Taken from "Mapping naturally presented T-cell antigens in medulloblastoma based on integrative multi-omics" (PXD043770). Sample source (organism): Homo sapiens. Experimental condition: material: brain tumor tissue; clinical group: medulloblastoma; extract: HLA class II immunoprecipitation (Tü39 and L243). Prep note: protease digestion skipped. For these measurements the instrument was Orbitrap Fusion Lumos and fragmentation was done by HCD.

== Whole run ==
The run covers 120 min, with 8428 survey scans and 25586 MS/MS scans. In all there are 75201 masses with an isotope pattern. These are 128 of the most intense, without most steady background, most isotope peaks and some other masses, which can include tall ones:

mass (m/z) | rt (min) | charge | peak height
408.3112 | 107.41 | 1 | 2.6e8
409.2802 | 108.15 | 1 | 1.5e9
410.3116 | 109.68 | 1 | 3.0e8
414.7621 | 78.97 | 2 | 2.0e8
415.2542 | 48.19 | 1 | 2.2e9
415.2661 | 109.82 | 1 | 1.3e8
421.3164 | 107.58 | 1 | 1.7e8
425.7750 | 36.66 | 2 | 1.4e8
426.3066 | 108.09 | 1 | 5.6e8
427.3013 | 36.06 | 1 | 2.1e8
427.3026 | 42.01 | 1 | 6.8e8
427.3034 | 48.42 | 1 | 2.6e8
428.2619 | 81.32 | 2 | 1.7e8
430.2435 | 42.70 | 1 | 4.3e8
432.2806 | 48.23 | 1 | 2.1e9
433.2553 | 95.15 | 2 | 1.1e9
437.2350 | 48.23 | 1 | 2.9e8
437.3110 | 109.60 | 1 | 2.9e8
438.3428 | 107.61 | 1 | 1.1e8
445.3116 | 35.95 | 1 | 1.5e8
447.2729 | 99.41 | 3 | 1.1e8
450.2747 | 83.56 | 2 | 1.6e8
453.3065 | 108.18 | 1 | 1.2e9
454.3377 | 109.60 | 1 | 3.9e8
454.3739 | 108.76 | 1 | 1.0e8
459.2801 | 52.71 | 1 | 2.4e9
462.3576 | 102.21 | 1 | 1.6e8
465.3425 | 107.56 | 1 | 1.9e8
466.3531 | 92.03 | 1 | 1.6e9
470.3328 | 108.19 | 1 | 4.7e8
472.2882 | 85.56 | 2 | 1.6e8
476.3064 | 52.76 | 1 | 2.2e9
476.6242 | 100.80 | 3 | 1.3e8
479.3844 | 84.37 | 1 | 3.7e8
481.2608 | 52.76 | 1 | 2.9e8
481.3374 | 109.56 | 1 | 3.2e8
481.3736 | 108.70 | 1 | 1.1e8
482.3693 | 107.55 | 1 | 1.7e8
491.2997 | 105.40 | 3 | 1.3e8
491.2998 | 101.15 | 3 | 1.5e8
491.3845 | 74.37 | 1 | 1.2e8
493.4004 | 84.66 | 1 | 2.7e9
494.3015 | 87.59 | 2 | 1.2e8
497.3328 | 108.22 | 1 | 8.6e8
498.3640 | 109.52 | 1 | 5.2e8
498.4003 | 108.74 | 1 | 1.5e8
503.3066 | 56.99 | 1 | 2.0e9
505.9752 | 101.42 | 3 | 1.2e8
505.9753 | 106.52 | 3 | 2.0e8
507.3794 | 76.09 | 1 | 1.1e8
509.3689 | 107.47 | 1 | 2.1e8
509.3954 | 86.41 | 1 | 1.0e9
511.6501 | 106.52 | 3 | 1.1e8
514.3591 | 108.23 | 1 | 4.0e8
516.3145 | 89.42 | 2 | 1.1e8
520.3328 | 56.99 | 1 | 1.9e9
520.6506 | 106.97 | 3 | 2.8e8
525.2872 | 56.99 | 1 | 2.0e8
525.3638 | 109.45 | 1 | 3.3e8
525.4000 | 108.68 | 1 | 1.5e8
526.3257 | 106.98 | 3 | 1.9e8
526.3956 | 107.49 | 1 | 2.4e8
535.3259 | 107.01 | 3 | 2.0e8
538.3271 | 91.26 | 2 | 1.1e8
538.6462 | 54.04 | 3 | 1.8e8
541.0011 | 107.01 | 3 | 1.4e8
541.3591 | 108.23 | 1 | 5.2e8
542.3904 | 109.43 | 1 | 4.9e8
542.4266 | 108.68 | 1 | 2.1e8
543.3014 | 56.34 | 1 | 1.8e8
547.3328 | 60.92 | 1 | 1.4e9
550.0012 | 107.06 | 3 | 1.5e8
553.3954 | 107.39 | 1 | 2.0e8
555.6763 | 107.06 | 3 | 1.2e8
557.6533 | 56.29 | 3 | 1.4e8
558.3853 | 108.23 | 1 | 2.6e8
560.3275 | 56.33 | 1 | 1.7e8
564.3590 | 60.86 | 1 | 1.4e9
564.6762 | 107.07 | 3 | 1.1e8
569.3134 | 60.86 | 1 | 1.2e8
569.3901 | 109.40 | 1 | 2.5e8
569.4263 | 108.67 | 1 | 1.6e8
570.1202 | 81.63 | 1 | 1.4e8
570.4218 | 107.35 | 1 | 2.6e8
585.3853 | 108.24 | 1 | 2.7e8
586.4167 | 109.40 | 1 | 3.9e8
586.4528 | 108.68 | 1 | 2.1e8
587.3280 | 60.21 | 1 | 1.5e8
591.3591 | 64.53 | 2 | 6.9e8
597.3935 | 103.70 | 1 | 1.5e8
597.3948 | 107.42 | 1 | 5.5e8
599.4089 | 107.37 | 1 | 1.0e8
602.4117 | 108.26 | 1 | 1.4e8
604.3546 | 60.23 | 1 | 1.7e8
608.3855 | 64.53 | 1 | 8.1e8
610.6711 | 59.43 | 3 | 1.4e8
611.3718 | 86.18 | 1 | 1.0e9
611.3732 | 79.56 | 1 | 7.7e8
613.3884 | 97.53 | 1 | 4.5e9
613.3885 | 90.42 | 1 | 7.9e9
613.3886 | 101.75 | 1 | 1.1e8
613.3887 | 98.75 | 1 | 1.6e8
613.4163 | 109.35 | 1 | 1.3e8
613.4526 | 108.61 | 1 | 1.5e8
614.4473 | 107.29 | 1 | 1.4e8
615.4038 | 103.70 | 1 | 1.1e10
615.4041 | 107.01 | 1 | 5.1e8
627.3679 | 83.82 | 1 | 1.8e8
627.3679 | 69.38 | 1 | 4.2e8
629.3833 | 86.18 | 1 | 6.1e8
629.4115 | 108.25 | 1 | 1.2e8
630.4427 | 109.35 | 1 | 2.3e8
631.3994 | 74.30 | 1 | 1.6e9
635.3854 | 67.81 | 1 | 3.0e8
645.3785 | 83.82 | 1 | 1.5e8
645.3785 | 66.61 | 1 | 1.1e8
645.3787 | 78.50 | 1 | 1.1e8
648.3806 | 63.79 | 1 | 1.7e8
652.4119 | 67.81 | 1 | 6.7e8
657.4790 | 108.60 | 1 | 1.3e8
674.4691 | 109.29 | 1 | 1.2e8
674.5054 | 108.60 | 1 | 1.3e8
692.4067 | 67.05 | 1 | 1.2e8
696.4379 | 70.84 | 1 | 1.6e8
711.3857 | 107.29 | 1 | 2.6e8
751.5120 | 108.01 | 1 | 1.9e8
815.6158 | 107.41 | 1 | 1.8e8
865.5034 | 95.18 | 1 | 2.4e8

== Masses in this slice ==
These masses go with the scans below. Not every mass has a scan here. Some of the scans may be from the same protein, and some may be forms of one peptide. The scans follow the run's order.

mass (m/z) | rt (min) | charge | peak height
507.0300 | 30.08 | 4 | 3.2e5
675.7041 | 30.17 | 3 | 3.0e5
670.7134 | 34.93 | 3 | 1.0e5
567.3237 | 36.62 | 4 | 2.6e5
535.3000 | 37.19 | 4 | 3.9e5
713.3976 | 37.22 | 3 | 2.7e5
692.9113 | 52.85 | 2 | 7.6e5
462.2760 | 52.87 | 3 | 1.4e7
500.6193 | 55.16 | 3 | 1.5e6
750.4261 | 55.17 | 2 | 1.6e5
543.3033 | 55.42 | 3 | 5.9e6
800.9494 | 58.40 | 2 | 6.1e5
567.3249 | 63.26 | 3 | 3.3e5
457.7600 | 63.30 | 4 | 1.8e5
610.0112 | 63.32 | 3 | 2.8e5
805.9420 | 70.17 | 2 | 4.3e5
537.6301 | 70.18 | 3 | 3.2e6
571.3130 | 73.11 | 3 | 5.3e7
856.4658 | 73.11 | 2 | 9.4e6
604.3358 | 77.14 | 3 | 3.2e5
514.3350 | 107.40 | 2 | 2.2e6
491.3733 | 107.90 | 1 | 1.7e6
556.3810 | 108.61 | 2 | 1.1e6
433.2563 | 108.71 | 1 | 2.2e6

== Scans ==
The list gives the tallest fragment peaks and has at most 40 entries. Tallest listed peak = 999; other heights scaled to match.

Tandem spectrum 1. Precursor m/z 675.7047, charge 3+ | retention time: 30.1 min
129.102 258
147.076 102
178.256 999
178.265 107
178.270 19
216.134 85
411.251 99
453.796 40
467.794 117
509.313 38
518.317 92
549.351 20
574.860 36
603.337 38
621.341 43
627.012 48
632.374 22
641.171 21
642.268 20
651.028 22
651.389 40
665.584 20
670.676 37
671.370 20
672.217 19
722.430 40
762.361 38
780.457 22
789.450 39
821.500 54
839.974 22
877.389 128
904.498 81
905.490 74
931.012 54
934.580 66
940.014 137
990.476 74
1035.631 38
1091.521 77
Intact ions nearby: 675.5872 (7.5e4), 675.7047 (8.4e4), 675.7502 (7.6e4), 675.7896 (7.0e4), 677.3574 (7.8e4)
Ranked matches:
#1 SKAVHKAVLTIDEKGTEAAG (confidence 0.99)
Source protein: Alpha-1-antitrypsin (SERPINA1, P01009)
Ion assignments:
147.076	y2
762.361	y8
877.389	y9
990.476	y10
1091.521	y11
905.490	y18^2
216.134	b2
651.389	b6
722.430	b7
821.500	b8
411.251	b8^2
934.580	b9
467.794	b9^2
1035.631	b10
518.317	b10^2
574.860	b11^2
632.374	b12^2
789.450	b15^2
839.974	b16^2
904.498	b17^2
940.014	b18^2
509.313	b10-18^2
780.457	b15-18^2
931.012	b18-18^2

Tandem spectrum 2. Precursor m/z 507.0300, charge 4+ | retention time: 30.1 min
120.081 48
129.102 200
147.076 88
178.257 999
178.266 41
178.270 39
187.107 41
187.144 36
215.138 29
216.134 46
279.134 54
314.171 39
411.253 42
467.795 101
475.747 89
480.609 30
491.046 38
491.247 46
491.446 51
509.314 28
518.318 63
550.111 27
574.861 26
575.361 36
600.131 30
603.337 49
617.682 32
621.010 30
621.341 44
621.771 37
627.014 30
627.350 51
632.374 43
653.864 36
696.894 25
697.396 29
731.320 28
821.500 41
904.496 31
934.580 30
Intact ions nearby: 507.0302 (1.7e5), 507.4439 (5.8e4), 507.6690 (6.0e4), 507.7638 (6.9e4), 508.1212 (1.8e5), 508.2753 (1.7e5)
Same neutral mass as scan 1, at another charge and at about the same time. Shared peaks include that scan's b8^2, b9, b9^2, b10^2, b11^2, b12^2, b17^2 and y2.
Ranked matches:
#1 SKAVHKAVLTIDEKGTEAAG (confidence 0.90)
Source protein: Alpha-1-antitrypsin (SERPINA1, P01009)
Ion assignments:
147.076	y2
216.134	b2
821.500	b8
411.253	b8^2
934.580	b9
467.795	b9^2
518.318	b10^2
574.861	b11^2
632.374	b12^2
696.894	b13^2
904.496	b17^2
603.337	b17^3
627.014	b18^3
509.314	b10-18^2
575.361	b11^2+i
627.350	b18^3+i
697.396	b13^2+i

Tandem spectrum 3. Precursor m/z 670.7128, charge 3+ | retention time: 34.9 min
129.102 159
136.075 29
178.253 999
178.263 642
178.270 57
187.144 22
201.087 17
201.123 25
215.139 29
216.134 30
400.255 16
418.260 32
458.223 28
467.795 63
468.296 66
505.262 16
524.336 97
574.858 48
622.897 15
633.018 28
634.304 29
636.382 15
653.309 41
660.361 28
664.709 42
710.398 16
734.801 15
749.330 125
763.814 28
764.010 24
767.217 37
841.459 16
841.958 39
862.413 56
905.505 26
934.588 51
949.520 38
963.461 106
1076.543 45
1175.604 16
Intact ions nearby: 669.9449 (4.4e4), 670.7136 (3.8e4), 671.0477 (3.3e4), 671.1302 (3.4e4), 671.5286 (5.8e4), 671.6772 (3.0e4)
Ranked matches:
#1 LSKAVHKAVLTIDEKGTEA (confidence 0.99)
Source protein: Alpha-1-antitrypsin (SERPINA1, P01009)
Ion assignments:
505.262	y5
634.304	y6
749.330	y7
862.413	y8
963.461	y9
1076.543	y10
1175.604	y11
841.459	y16^2
905.505	y17^2
633.018	y18^3
201.123	b2
400.255	b4
636.382	b6
418.260	b8^2
934.588	b9
467.795	b9^2
524.336	b10^2
574.858	b11^2
201.087	y2-18
664.709	parent-18^3
468.296	b9^2+i

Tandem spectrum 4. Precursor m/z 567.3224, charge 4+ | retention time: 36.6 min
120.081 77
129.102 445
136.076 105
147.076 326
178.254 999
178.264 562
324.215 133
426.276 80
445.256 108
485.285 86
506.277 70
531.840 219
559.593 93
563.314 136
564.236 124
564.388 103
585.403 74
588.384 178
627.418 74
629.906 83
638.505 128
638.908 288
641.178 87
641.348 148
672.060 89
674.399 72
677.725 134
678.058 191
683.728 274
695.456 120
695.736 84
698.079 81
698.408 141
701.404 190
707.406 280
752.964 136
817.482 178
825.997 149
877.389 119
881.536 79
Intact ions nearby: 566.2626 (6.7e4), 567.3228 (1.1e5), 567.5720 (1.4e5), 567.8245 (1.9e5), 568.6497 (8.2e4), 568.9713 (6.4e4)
Against scan 1, the neutral mass is about 241.17 Da heavier. Shared peaks include scan 1's y2 and y9. Moved by the same mass, divided by the ion's charge: scan 1's b8^2 to 531.840 (b10^2 here), b9^2 to 588.384 (b11^2 here), b10^2 to 638.908 (b12^2 here), b11^2 to 695.456 (b13^2 here), b12^2 to 752.964 (b14^2 here).
Ranked matches:
#1 KLSKAVHKAVLTIDEKGTEAAG (confidence 0.90)
Source protein: Alpha-1-antitrypsin (SERPINA1, P01009)
Ion assignments:
147.076	y2
877.389	y9
627.418	b6
531.840	b10^2
588.384	b11^2
638.908	b12^2
426.276	b12^3
695.456	b13^2
752.964	b14^2
817.482	b15^2
881.536	b16^2
683.728	b19^3
707.406	b20^3
629.906	b12-18^2

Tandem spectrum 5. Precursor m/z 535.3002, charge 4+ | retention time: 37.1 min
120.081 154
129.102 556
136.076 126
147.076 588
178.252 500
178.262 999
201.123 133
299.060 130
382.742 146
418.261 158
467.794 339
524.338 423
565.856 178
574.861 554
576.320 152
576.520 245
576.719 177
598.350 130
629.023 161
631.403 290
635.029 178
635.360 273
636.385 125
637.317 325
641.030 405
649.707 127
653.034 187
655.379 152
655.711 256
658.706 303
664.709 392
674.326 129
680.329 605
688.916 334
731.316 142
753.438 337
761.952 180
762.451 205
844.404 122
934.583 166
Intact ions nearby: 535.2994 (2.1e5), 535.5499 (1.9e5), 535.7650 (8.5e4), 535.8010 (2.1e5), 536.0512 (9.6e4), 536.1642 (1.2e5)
Against scan 1, the neutral mass is about 113.08 Da heavier. The peaks in common include that scan's y2. Moved by the same mass, divided by the ion's charge: that scan's b8 to 934.583 (b9 here), b8^2 to 467.794 (b9^2 here), b9^2 to 524.338 (b10^2 here), b10^2 to 574.861 (b11^2 here), b11^2 to 631.403 (b12^2 here).
Ranked matches:
#1 LSKAVHKAVLTIDEKGTEAAG (confidence 0.99)
Source protein: Alpha-1-antitrypsin (SERPINA1, P01009)
Ion assignments:
147.076	y2
201.123	b2
636.385	b6
382.742	b7^2
418.261	b8^2
934.583	b9
467.794	b9^2
524.338	b10^2
574.861	b11^2
631.403	b12^2
688.916	b13^2
753.438	b14^2
641.030	b18^3
664.709	b19^3
565.856	b11-18^2

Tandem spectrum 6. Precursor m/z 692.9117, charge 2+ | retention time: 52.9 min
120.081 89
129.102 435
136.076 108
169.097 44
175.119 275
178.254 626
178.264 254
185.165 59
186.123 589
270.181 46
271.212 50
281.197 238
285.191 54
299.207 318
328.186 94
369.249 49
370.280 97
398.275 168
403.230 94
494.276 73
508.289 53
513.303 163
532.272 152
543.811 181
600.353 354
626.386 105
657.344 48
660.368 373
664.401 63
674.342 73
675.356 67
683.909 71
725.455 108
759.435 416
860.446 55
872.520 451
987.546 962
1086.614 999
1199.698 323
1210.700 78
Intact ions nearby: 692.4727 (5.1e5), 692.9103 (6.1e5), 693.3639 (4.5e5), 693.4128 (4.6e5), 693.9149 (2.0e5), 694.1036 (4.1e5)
Ranked matches:
#1 GKIVDLVKELDR (confidence 0.99)
Source protein: Alpha-1-antitrypsin (SERPINA1, P01009)
Ion assignments:
175.119	y1
403.230	y3
532.272	y4
660.368	y5
759.435	y6
872.520	y7
987.546	y8
494.276	y8^2
1086.614	y9
543.811	y9^2
1199.698	y10
600.353	y10^2
664.401	y11^2
186.123	b2
299.207	b3
398.275	b4
513.303	b5
626.386	b6
725.455	b7
1210.700	b11
169.097	b2-17
281.197	b3-18
271.212	a3
370.280	a4
683.909	parent-18^2
328.186	IVD internal

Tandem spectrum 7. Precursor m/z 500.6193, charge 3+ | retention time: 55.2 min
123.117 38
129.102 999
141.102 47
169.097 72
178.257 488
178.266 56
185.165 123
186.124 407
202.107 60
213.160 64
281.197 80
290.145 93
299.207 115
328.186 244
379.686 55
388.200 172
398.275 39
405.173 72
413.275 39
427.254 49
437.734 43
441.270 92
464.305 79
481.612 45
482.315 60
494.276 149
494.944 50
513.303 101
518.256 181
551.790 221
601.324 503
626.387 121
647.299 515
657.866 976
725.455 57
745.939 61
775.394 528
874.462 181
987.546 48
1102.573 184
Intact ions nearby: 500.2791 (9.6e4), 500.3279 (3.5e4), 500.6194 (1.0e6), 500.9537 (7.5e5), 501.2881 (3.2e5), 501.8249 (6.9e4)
Relative to scan 6, the neutral mass is about 115.03 Da heavier. The peaks in common include that scan's b2, b3, b4, b5, b6 and b7. Shifted by that mass: scan 6's y1 to 290.145 (y2 here), y3 to 518.256 (y4 here), y4 to 647.299 (y5 here), y5 to 775.394 (y6 here), y6 to 874.462 (y7 here).
Ranked matches:
#1 GKIVDLVKELDRD (confidence 0.99)
Source protein: Alpha-1-antitrypsin (SERPINA1, P01009)
Ion assignments:
290.145	y2
405.173	y3
518.256	y4
647.299	y5
775.394	y6
388.200	y6^2
874.462	y7
437.734	y7^2
987.546	y8
494.276	y8^2
1102.573	y9
551.790	y9^2
601.324	y10^2
657.866	y11^2
481.612	y12^3
186.124	b2
299.207	b3
398.275	b4
513.303	b5
626.387	b6
725.455	b7
379.686	y6-17^2
169.097	b2-17
281.197	b3-18
141.102	b3-18^2
494.944	parent-17^3
185.165	IV-28 internal
213.160	IV internal
328.186	IVD internal
427.254	VDLV internal
441.270	IVDL internal

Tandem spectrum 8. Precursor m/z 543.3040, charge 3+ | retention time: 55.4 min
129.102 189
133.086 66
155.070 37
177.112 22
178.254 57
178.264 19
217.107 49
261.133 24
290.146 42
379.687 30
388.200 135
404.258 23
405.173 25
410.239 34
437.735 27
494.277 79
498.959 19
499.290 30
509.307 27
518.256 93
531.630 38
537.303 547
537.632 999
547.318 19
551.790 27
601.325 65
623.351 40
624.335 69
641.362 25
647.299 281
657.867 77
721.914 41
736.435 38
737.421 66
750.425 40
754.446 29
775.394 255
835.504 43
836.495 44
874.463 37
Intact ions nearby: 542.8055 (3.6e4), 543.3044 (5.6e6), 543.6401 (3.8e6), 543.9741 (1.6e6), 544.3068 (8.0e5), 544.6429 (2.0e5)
Against scan 7, the neutral mass is about 128.05 Da heavier. The peaks in common include that scan's y6, y6^2, y7, y7^2, y8^2, y9^2, y10^2 and y11^2. Shifted by that mass: that scan's b5 to 641.362 (b6 here), b6 to 754.446 (b7 here).
Ranked matches:
#1 QGKIVDLVKELDRD (confidence 0.99)
Source protein: Alpha-1-antitrypsin (SERPINA1, P01009)
Ion assignments:
290.146	y2
405.173	y3
518.256	y4
647.299	y5
775.394	y6
388.200	y6^2
874.463	y7
437.735	y7^2
494.277	y8^2
551.790	y9^2
601.325	y10^2
657.867	y11^2
721.914	y12^2
750.425	y13^2
641.362	b6
754.446	b7
379.687	y6-17^2
410.239	b4-17
509.307	b5-17
623.351	b6-18
624.335	b6-17
736.435	b7-18
737.421	b7-17
835.504	b8-18
836.495	b8-17
547.318	b10-17^2
537.303	parent-18^3
537.632	parent-17^3

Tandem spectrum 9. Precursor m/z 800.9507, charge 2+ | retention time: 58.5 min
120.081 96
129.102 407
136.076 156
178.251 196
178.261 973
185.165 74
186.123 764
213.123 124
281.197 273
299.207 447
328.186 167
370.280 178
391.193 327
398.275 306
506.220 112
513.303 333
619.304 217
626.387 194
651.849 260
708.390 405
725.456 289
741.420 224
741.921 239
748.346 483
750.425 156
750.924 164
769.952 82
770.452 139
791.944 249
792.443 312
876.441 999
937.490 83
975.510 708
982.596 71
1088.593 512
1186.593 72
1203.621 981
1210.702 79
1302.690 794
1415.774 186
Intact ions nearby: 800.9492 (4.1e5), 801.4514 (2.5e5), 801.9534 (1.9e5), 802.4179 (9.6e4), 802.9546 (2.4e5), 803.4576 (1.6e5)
Against scan 7, the neutral mass is about 101.05 Da heavier. The peaks in common include that scan's b2, b3, b4, b5, b6 and b7. Moved by the same mass: scan 7's y2 to 391.193 (y3 here), y3 to 506.220 (y4 here), y4 to 619.304 (y5 here), y5 to 748.346 (y6 here), y6 to 876.441 (y7 here).
Ranked matches:
#1 GKIVDLVKELDRDT (confidence 0.99)
Source protein: Alpha-1-antitrypsin (SERPINA1, P01009)
Ion assignments:
391.193	y3
506.220	y4
619.304	y5
748.346	y6
876.441	y7
975.510	y8
1088.593	y9
1203.621	y10
1302.690	y11
651.849	y11^2
1415.774	y12
708.390	y12^2
186.123	b2
299.207	b3
398.275	b4
513.303	b5
626.387	b6
725.456	b7
982.596	b9
1210.702	b11
741.420	b13^2
1186.593	y10-17
281.197	b3-18
370.280	a4
791.944	parent-18^2
328.186	IVD internal
741.921	b13^2+i
792.443	parent-18^2+i

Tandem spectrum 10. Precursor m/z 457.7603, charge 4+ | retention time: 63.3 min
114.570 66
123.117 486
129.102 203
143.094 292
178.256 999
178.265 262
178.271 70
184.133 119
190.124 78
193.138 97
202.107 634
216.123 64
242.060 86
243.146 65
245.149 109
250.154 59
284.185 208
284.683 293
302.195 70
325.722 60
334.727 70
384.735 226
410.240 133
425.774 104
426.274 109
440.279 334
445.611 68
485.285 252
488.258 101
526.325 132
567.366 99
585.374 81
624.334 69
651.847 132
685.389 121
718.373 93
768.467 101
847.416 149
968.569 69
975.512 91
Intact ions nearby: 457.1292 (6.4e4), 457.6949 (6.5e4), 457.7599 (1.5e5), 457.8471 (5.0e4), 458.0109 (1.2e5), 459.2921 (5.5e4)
Compared with scan 8, the neutral mass is about 200.12 Da heavier. Moved by the same mass, divided by the ion's charge: that scan's y4 to 718.373 (y6 here), y5 to 847.416 (y7 here), y6 to 975.512 (y8 here), y6^2 to 488.258 (y8^2 here), y9^2 to 651.847 (y11^2 here).
Ranked matches:
#1 QGKIVDLVKELDRDTV (confidence 0.90)
Source protein: Alpha-1-antitrypsin (SERPINA1, P01009)
Ion assignments:
718.373	y6
847.416	y7
975.512	y8
488.258	y8^2
651.847	y11^2
410.240	b4-17
624.334	b6-17

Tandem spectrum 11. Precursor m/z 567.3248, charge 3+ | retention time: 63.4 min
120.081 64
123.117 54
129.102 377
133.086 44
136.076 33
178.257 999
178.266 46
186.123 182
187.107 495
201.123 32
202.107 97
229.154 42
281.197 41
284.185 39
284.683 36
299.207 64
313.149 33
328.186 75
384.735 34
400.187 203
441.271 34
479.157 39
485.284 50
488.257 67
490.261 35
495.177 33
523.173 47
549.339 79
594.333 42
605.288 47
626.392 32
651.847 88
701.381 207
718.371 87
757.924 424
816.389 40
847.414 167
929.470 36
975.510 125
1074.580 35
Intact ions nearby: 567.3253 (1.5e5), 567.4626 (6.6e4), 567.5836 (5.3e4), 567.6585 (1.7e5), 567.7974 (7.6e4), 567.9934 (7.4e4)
Relative to scan 9, the neutral mass is about 99.07 Da heavier. Shared peaks include that scan's b2, b3 and b6. Moved by the same mass: scan 9's y3 to 490.261 (y4 here), y4 to 605.288 (y5 here), y5 to 718.371 (y6 here), y6 to 847.414 (y7 here), y7 to 975.510 (y8 here).
Ranked matches:
#1 GKIVDLVKELDRDTV (confidence 0.99)
Source protein: Alpha-1-antitrypsin (SERPINA1, P01009)
Ion assignments:
490.261	y4
605.288	y5
718.371	y6
847.414	y7
975.510	y8
488.257	y8^2
1074.580	y9
594.333	y10^2
651.847	y11^2
701.381	y12^2
757.924	y13^2
186.123	b2
299.207	b3
626.392	b6
201.123	y2-18
281.197	b3-18
328.186	IVD internal
441.271	IVDL internal

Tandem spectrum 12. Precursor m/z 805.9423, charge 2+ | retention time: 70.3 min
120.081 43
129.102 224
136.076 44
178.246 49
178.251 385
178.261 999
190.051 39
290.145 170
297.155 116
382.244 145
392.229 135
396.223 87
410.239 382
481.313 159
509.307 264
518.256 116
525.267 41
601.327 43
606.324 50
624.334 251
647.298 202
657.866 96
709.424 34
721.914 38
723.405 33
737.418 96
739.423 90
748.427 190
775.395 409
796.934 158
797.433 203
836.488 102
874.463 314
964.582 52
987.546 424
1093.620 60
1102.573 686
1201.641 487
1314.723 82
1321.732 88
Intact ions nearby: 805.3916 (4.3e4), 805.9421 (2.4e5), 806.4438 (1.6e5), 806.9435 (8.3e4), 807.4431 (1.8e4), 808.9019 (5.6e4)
Relative to scan 8, this peptide measures about 17.02 Da lighter. Recurring here: scan 8's y2, y4, y5, y6, y7, y10^2, y11^2 and y12^2. Moved by the same mass: scan 8's b6 to 624.334, b7 to 737.418.
Ranked matches:
#1 [Gln->pyro-Glu]-QGKIVDLVKELDRD (confidence 0.99)
Source protein: Alpha-1-antitrypsin (SERPINA1, P01009)
Ion assignments:
290.145	y2
518.256	y4
647.298	y5
775.395	y6
874.463	y7
987.546	y8
1102.573	y9
1201.641	y10
601.327	y10^2
1314.723	y11
657.866	y11^2
721.914	y12^2
297.155	b3
410.239	b4
509.307	b5
624.334	b6
737.418	b7
836.488	b8
964.582	b9
1093.620	b10
1321.732	b12
739.423	b13^2
392.229	b4-18
606.324	b6-18
382.244	a4
481.313	a5
709.424	a7
796.934	parent-18^2
797.433	parent-17^2

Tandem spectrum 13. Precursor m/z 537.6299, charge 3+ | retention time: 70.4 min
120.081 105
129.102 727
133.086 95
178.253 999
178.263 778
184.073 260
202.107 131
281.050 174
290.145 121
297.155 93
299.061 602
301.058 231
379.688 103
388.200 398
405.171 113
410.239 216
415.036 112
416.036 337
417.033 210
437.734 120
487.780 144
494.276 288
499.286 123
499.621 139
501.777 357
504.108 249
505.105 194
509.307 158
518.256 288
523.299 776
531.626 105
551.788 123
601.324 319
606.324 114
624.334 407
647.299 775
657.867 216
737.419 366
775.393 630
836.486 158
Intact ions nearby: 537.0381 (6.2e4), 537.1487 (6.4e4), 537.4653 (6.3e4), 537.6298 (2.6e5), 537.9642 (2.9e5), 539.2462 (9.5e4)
Same neutral mass as scan 12, at another charge and at about the same time. The peaks in common include scan 12's b7, b8, y2, y4, y5, y6, y10^2 and y11^2.
Ranked matches:
#1 [Gln->pyro-Glu]-QGKIVDLVKELDRD (confidence 0.99)
Source protein: Alpha-1-antitrypsin (SERPINA1, P01009)
Ion assignments:
290.145	y2
405.171	y3
518.256	y4
647.299	y5
775.393	y6
388.200	y6^2
437.734	y7^2
494.276	y8^2
551.788	y9^2
601.324	y10^2
657.867	y11^2
297.155	b3
410.239	b4
509.307	b5
624.334	b6
737.419	b7
836.486	b8
379.688	y6-17^2
606.324	b6-18
531.626	parent-18^3

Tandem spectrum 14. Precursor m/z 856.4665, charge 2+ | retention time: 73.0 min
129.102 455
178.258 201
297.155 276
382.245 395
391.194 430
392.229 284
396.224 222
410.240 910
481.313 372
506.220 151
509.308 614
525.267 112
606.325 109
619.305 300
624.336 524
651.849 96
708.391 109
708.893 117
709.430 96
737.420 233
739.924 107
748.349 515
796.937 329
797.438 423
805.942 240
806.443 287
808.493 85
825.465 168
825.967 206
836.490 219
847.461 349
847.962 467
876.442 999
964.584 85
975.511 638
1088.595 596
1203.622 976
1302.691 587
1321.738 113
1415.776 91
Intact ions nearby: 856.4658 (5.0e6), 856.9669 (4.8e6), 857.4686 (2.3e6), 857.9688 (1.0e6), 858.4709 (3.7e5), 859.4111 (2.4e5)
Compared with scan 12, this peptide measures about 101.05 Da heavier. The peaks in common include scan 12's b3, b4, b5, b6, b7, b8, b9 and b12. Moved by the same mass: that scan's y2 to 391.194 (y3 here), y4 to 619.305 (y5 here), y5 to 748.349 (y6 here), y6 to 876.442 (y7 here), y7 to 975.511 (y8 here).
Ranked matches:
#1 [Gln->pyro-Glu]-QGKIVDLVKELDRDT (confidence 0.99)
Source protein: Alpha-1-antitrypsin (SERPINA1, P01009)
Ion assignments:
391.194	y3
506.220	y4
619.305	y5
748.349	y6
876.442	y7
975.511	y8
1088.595	y9
1203.622	y10
1302.691	y11
651.849	y11^2
1415.776	y12
708.391	y12^2
297.155	b3
410.240	b4
509.308	b5
624.336	b6
737.420	b7
836.490	b8
964.584	b9
1321.738	b12
796.937	b14^2
392.229	b4-18
606.325	b6-18
382.245	a4
481.313	a5
808.493	a8
847.461	parent-18^2
708.893	y12^2+i
797.438	b14^2+i
847.962	parent-18^2+i

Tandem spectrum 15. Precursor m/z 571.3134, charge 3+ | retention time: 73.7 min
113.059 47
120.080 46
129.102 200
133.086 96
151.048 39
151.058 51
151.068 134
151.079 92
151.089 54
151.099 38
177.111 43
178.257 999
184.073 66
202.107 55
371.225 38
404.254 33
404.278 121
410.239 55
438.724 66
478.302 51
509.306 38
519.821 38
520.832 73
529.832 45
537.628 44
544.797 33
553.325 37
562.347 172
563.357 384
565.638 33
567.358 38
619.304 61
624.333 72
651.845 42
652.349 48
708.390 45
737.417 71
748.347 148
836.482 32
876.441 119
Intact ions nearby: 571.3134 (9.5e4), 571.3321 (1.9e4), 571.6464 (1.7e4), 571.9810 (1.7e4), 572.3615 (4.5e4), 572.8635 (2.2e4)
The same neutral mass as scan 14, in a different charge state. Shared peaks include scan 14's b6, b7, b8, y5, y6, y7, y11^2 and y12^2.
Ranked matches:
#1 [Gln->pyro-Glu]-QGKIVDLVKELDRDT (confidence 0.99)
Source protein: Alpha-1-antitrypsin (SERPINA1, P01009)
Ion assignments:
619.304	y5
748.347	y6
876.441	y7
438.724	y7^2
544.797	y9^2
651.845	y11^2
708.390	y12^2
410.239	b4
509.306	b5
624.333	b6
737.417	b7
836.482	b8
151.048	b2-18
565.638	parent-17^3
371.225	KEL internal
652.349	y11^2+i

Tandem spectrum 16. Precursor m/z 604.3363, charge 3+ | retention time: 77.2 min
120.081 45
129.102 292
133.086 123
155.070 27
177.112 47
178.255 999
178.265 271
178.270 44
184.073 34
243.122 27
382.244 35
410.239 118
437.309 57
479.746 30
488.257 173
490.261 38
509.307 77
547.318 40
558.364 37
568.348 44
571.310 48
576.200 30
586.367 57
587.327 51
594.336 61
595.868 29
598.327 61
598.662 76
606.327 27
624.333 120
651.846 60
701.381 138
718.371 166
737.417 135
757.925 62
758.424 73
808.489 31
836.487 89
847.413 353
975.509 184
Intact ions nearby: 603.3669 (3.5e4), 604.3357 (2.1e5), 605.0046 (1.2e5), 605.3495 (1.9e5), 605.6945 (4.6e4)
Relative to scan 10, this peptide measures about 17.03 Da lighter. The peaks in common include scan 10's y6, y7, y8, y8^2 and y11^2.
Ranked matches:
#1 [Gln->pyro-Glu]-QGKIVDLVKELDRDTV (confidence 0.99)
Source protein: Alpha-1-antitrypsin (SERPINA1, P01009)
Ion assignments:
490.261	y4
718.371	y6
847.413	y7
975.509	y8
488.257	y8^2
594.336	y10^2
651.846	y11^2
701.381	y12^2
757.925	y13^2
410.239	b4
509.307	b5
624.333	b6
737.417	b7
836.487	b8
547.318	b10^2
479.746	y8-17^2
606.327	b6-18
382.244	a4
808.489	a8
598.327	parent-18^3
598.662	parent-17^3
758.424	y13^2+i

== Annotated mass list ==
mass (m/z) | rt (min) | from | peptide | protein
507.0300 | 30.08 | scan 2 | SKAVHKAVLTIDEKGTEAAG | SERPINA1
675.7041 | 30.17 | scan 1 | SKAVHKAVLTIDEKGTEAAG | SERPINA1
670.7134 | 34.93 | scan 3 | LSKAVHKAVLTIDEKGTEA | SERPINA1
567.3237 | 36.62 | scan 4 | KLSKAVHKAVLTIDEKGTEAAG | SERPINA1
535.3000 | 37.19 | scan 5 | LSKAVHKAVLTIDEKGTEAAG | SERPINA1
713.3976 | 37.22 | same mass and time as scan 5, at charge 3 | LSKAVHKAVLTIDEKGTEAAG | SERPINA1
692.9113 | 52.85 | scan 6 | GKIVDLVKELDR | SERPINA1
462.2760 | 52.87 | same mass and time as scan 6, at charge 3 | GKIVDLVKELDR | SERPINA1
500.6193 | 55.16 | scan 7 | GKIVDLVKELDRD | SERPINA1
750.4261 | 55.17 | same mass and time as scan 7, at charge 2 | GKIVDLVKELDRD | SERPINA1
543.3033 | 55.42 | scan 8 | QGKIVDLVKELDRD | SERPINA1
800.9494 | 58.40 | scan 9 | GKIVDLVKELDRDT | SERPINA1
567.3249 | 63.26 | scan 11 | GKIVDLVKELDRDTV | SERPINA1
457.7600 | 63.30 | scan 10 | QGKIVDLVKELDRDTV | SERPINA1
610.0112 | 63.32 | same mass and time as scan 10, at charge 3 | QGKIVDLVKELDRDTV | SERPINA1
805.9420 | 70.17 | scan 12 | [Gln->pyro-Glu]-QGKIVDLVKELDRD | SERPINA1
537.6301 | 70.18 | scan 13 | [Gln->pyro-Glu]-QGKIVDLVKELDRD | SERPINA1
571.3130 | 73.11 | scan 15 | [Gln->pyro-Glu]-QGKIVDLVKELDRDT | SERPINA1
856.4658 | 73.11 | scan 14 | [Gln->pyro-Glu]-QGKIVDLVKELDRDT | SERPINA1
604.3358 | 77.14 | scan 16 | [Gln->pyro-Glu]-QGKIVDLVKELDRDTV | SERPINA1
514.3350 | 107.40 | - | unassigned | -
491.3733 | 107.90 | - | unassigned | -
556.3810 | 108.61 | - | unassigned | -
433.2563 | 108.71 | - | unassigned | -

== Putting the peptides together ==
- Scans 1, 2, 3, 4, 5, 6, 7, 8, 9, 10, 11, 12, 13, 14, 15 and 16: 11 peptides of Alpha-1-antitrypsin (SERPINA1, P01009). These scans cover residues 190-205 and 352-373 of its 418 residues.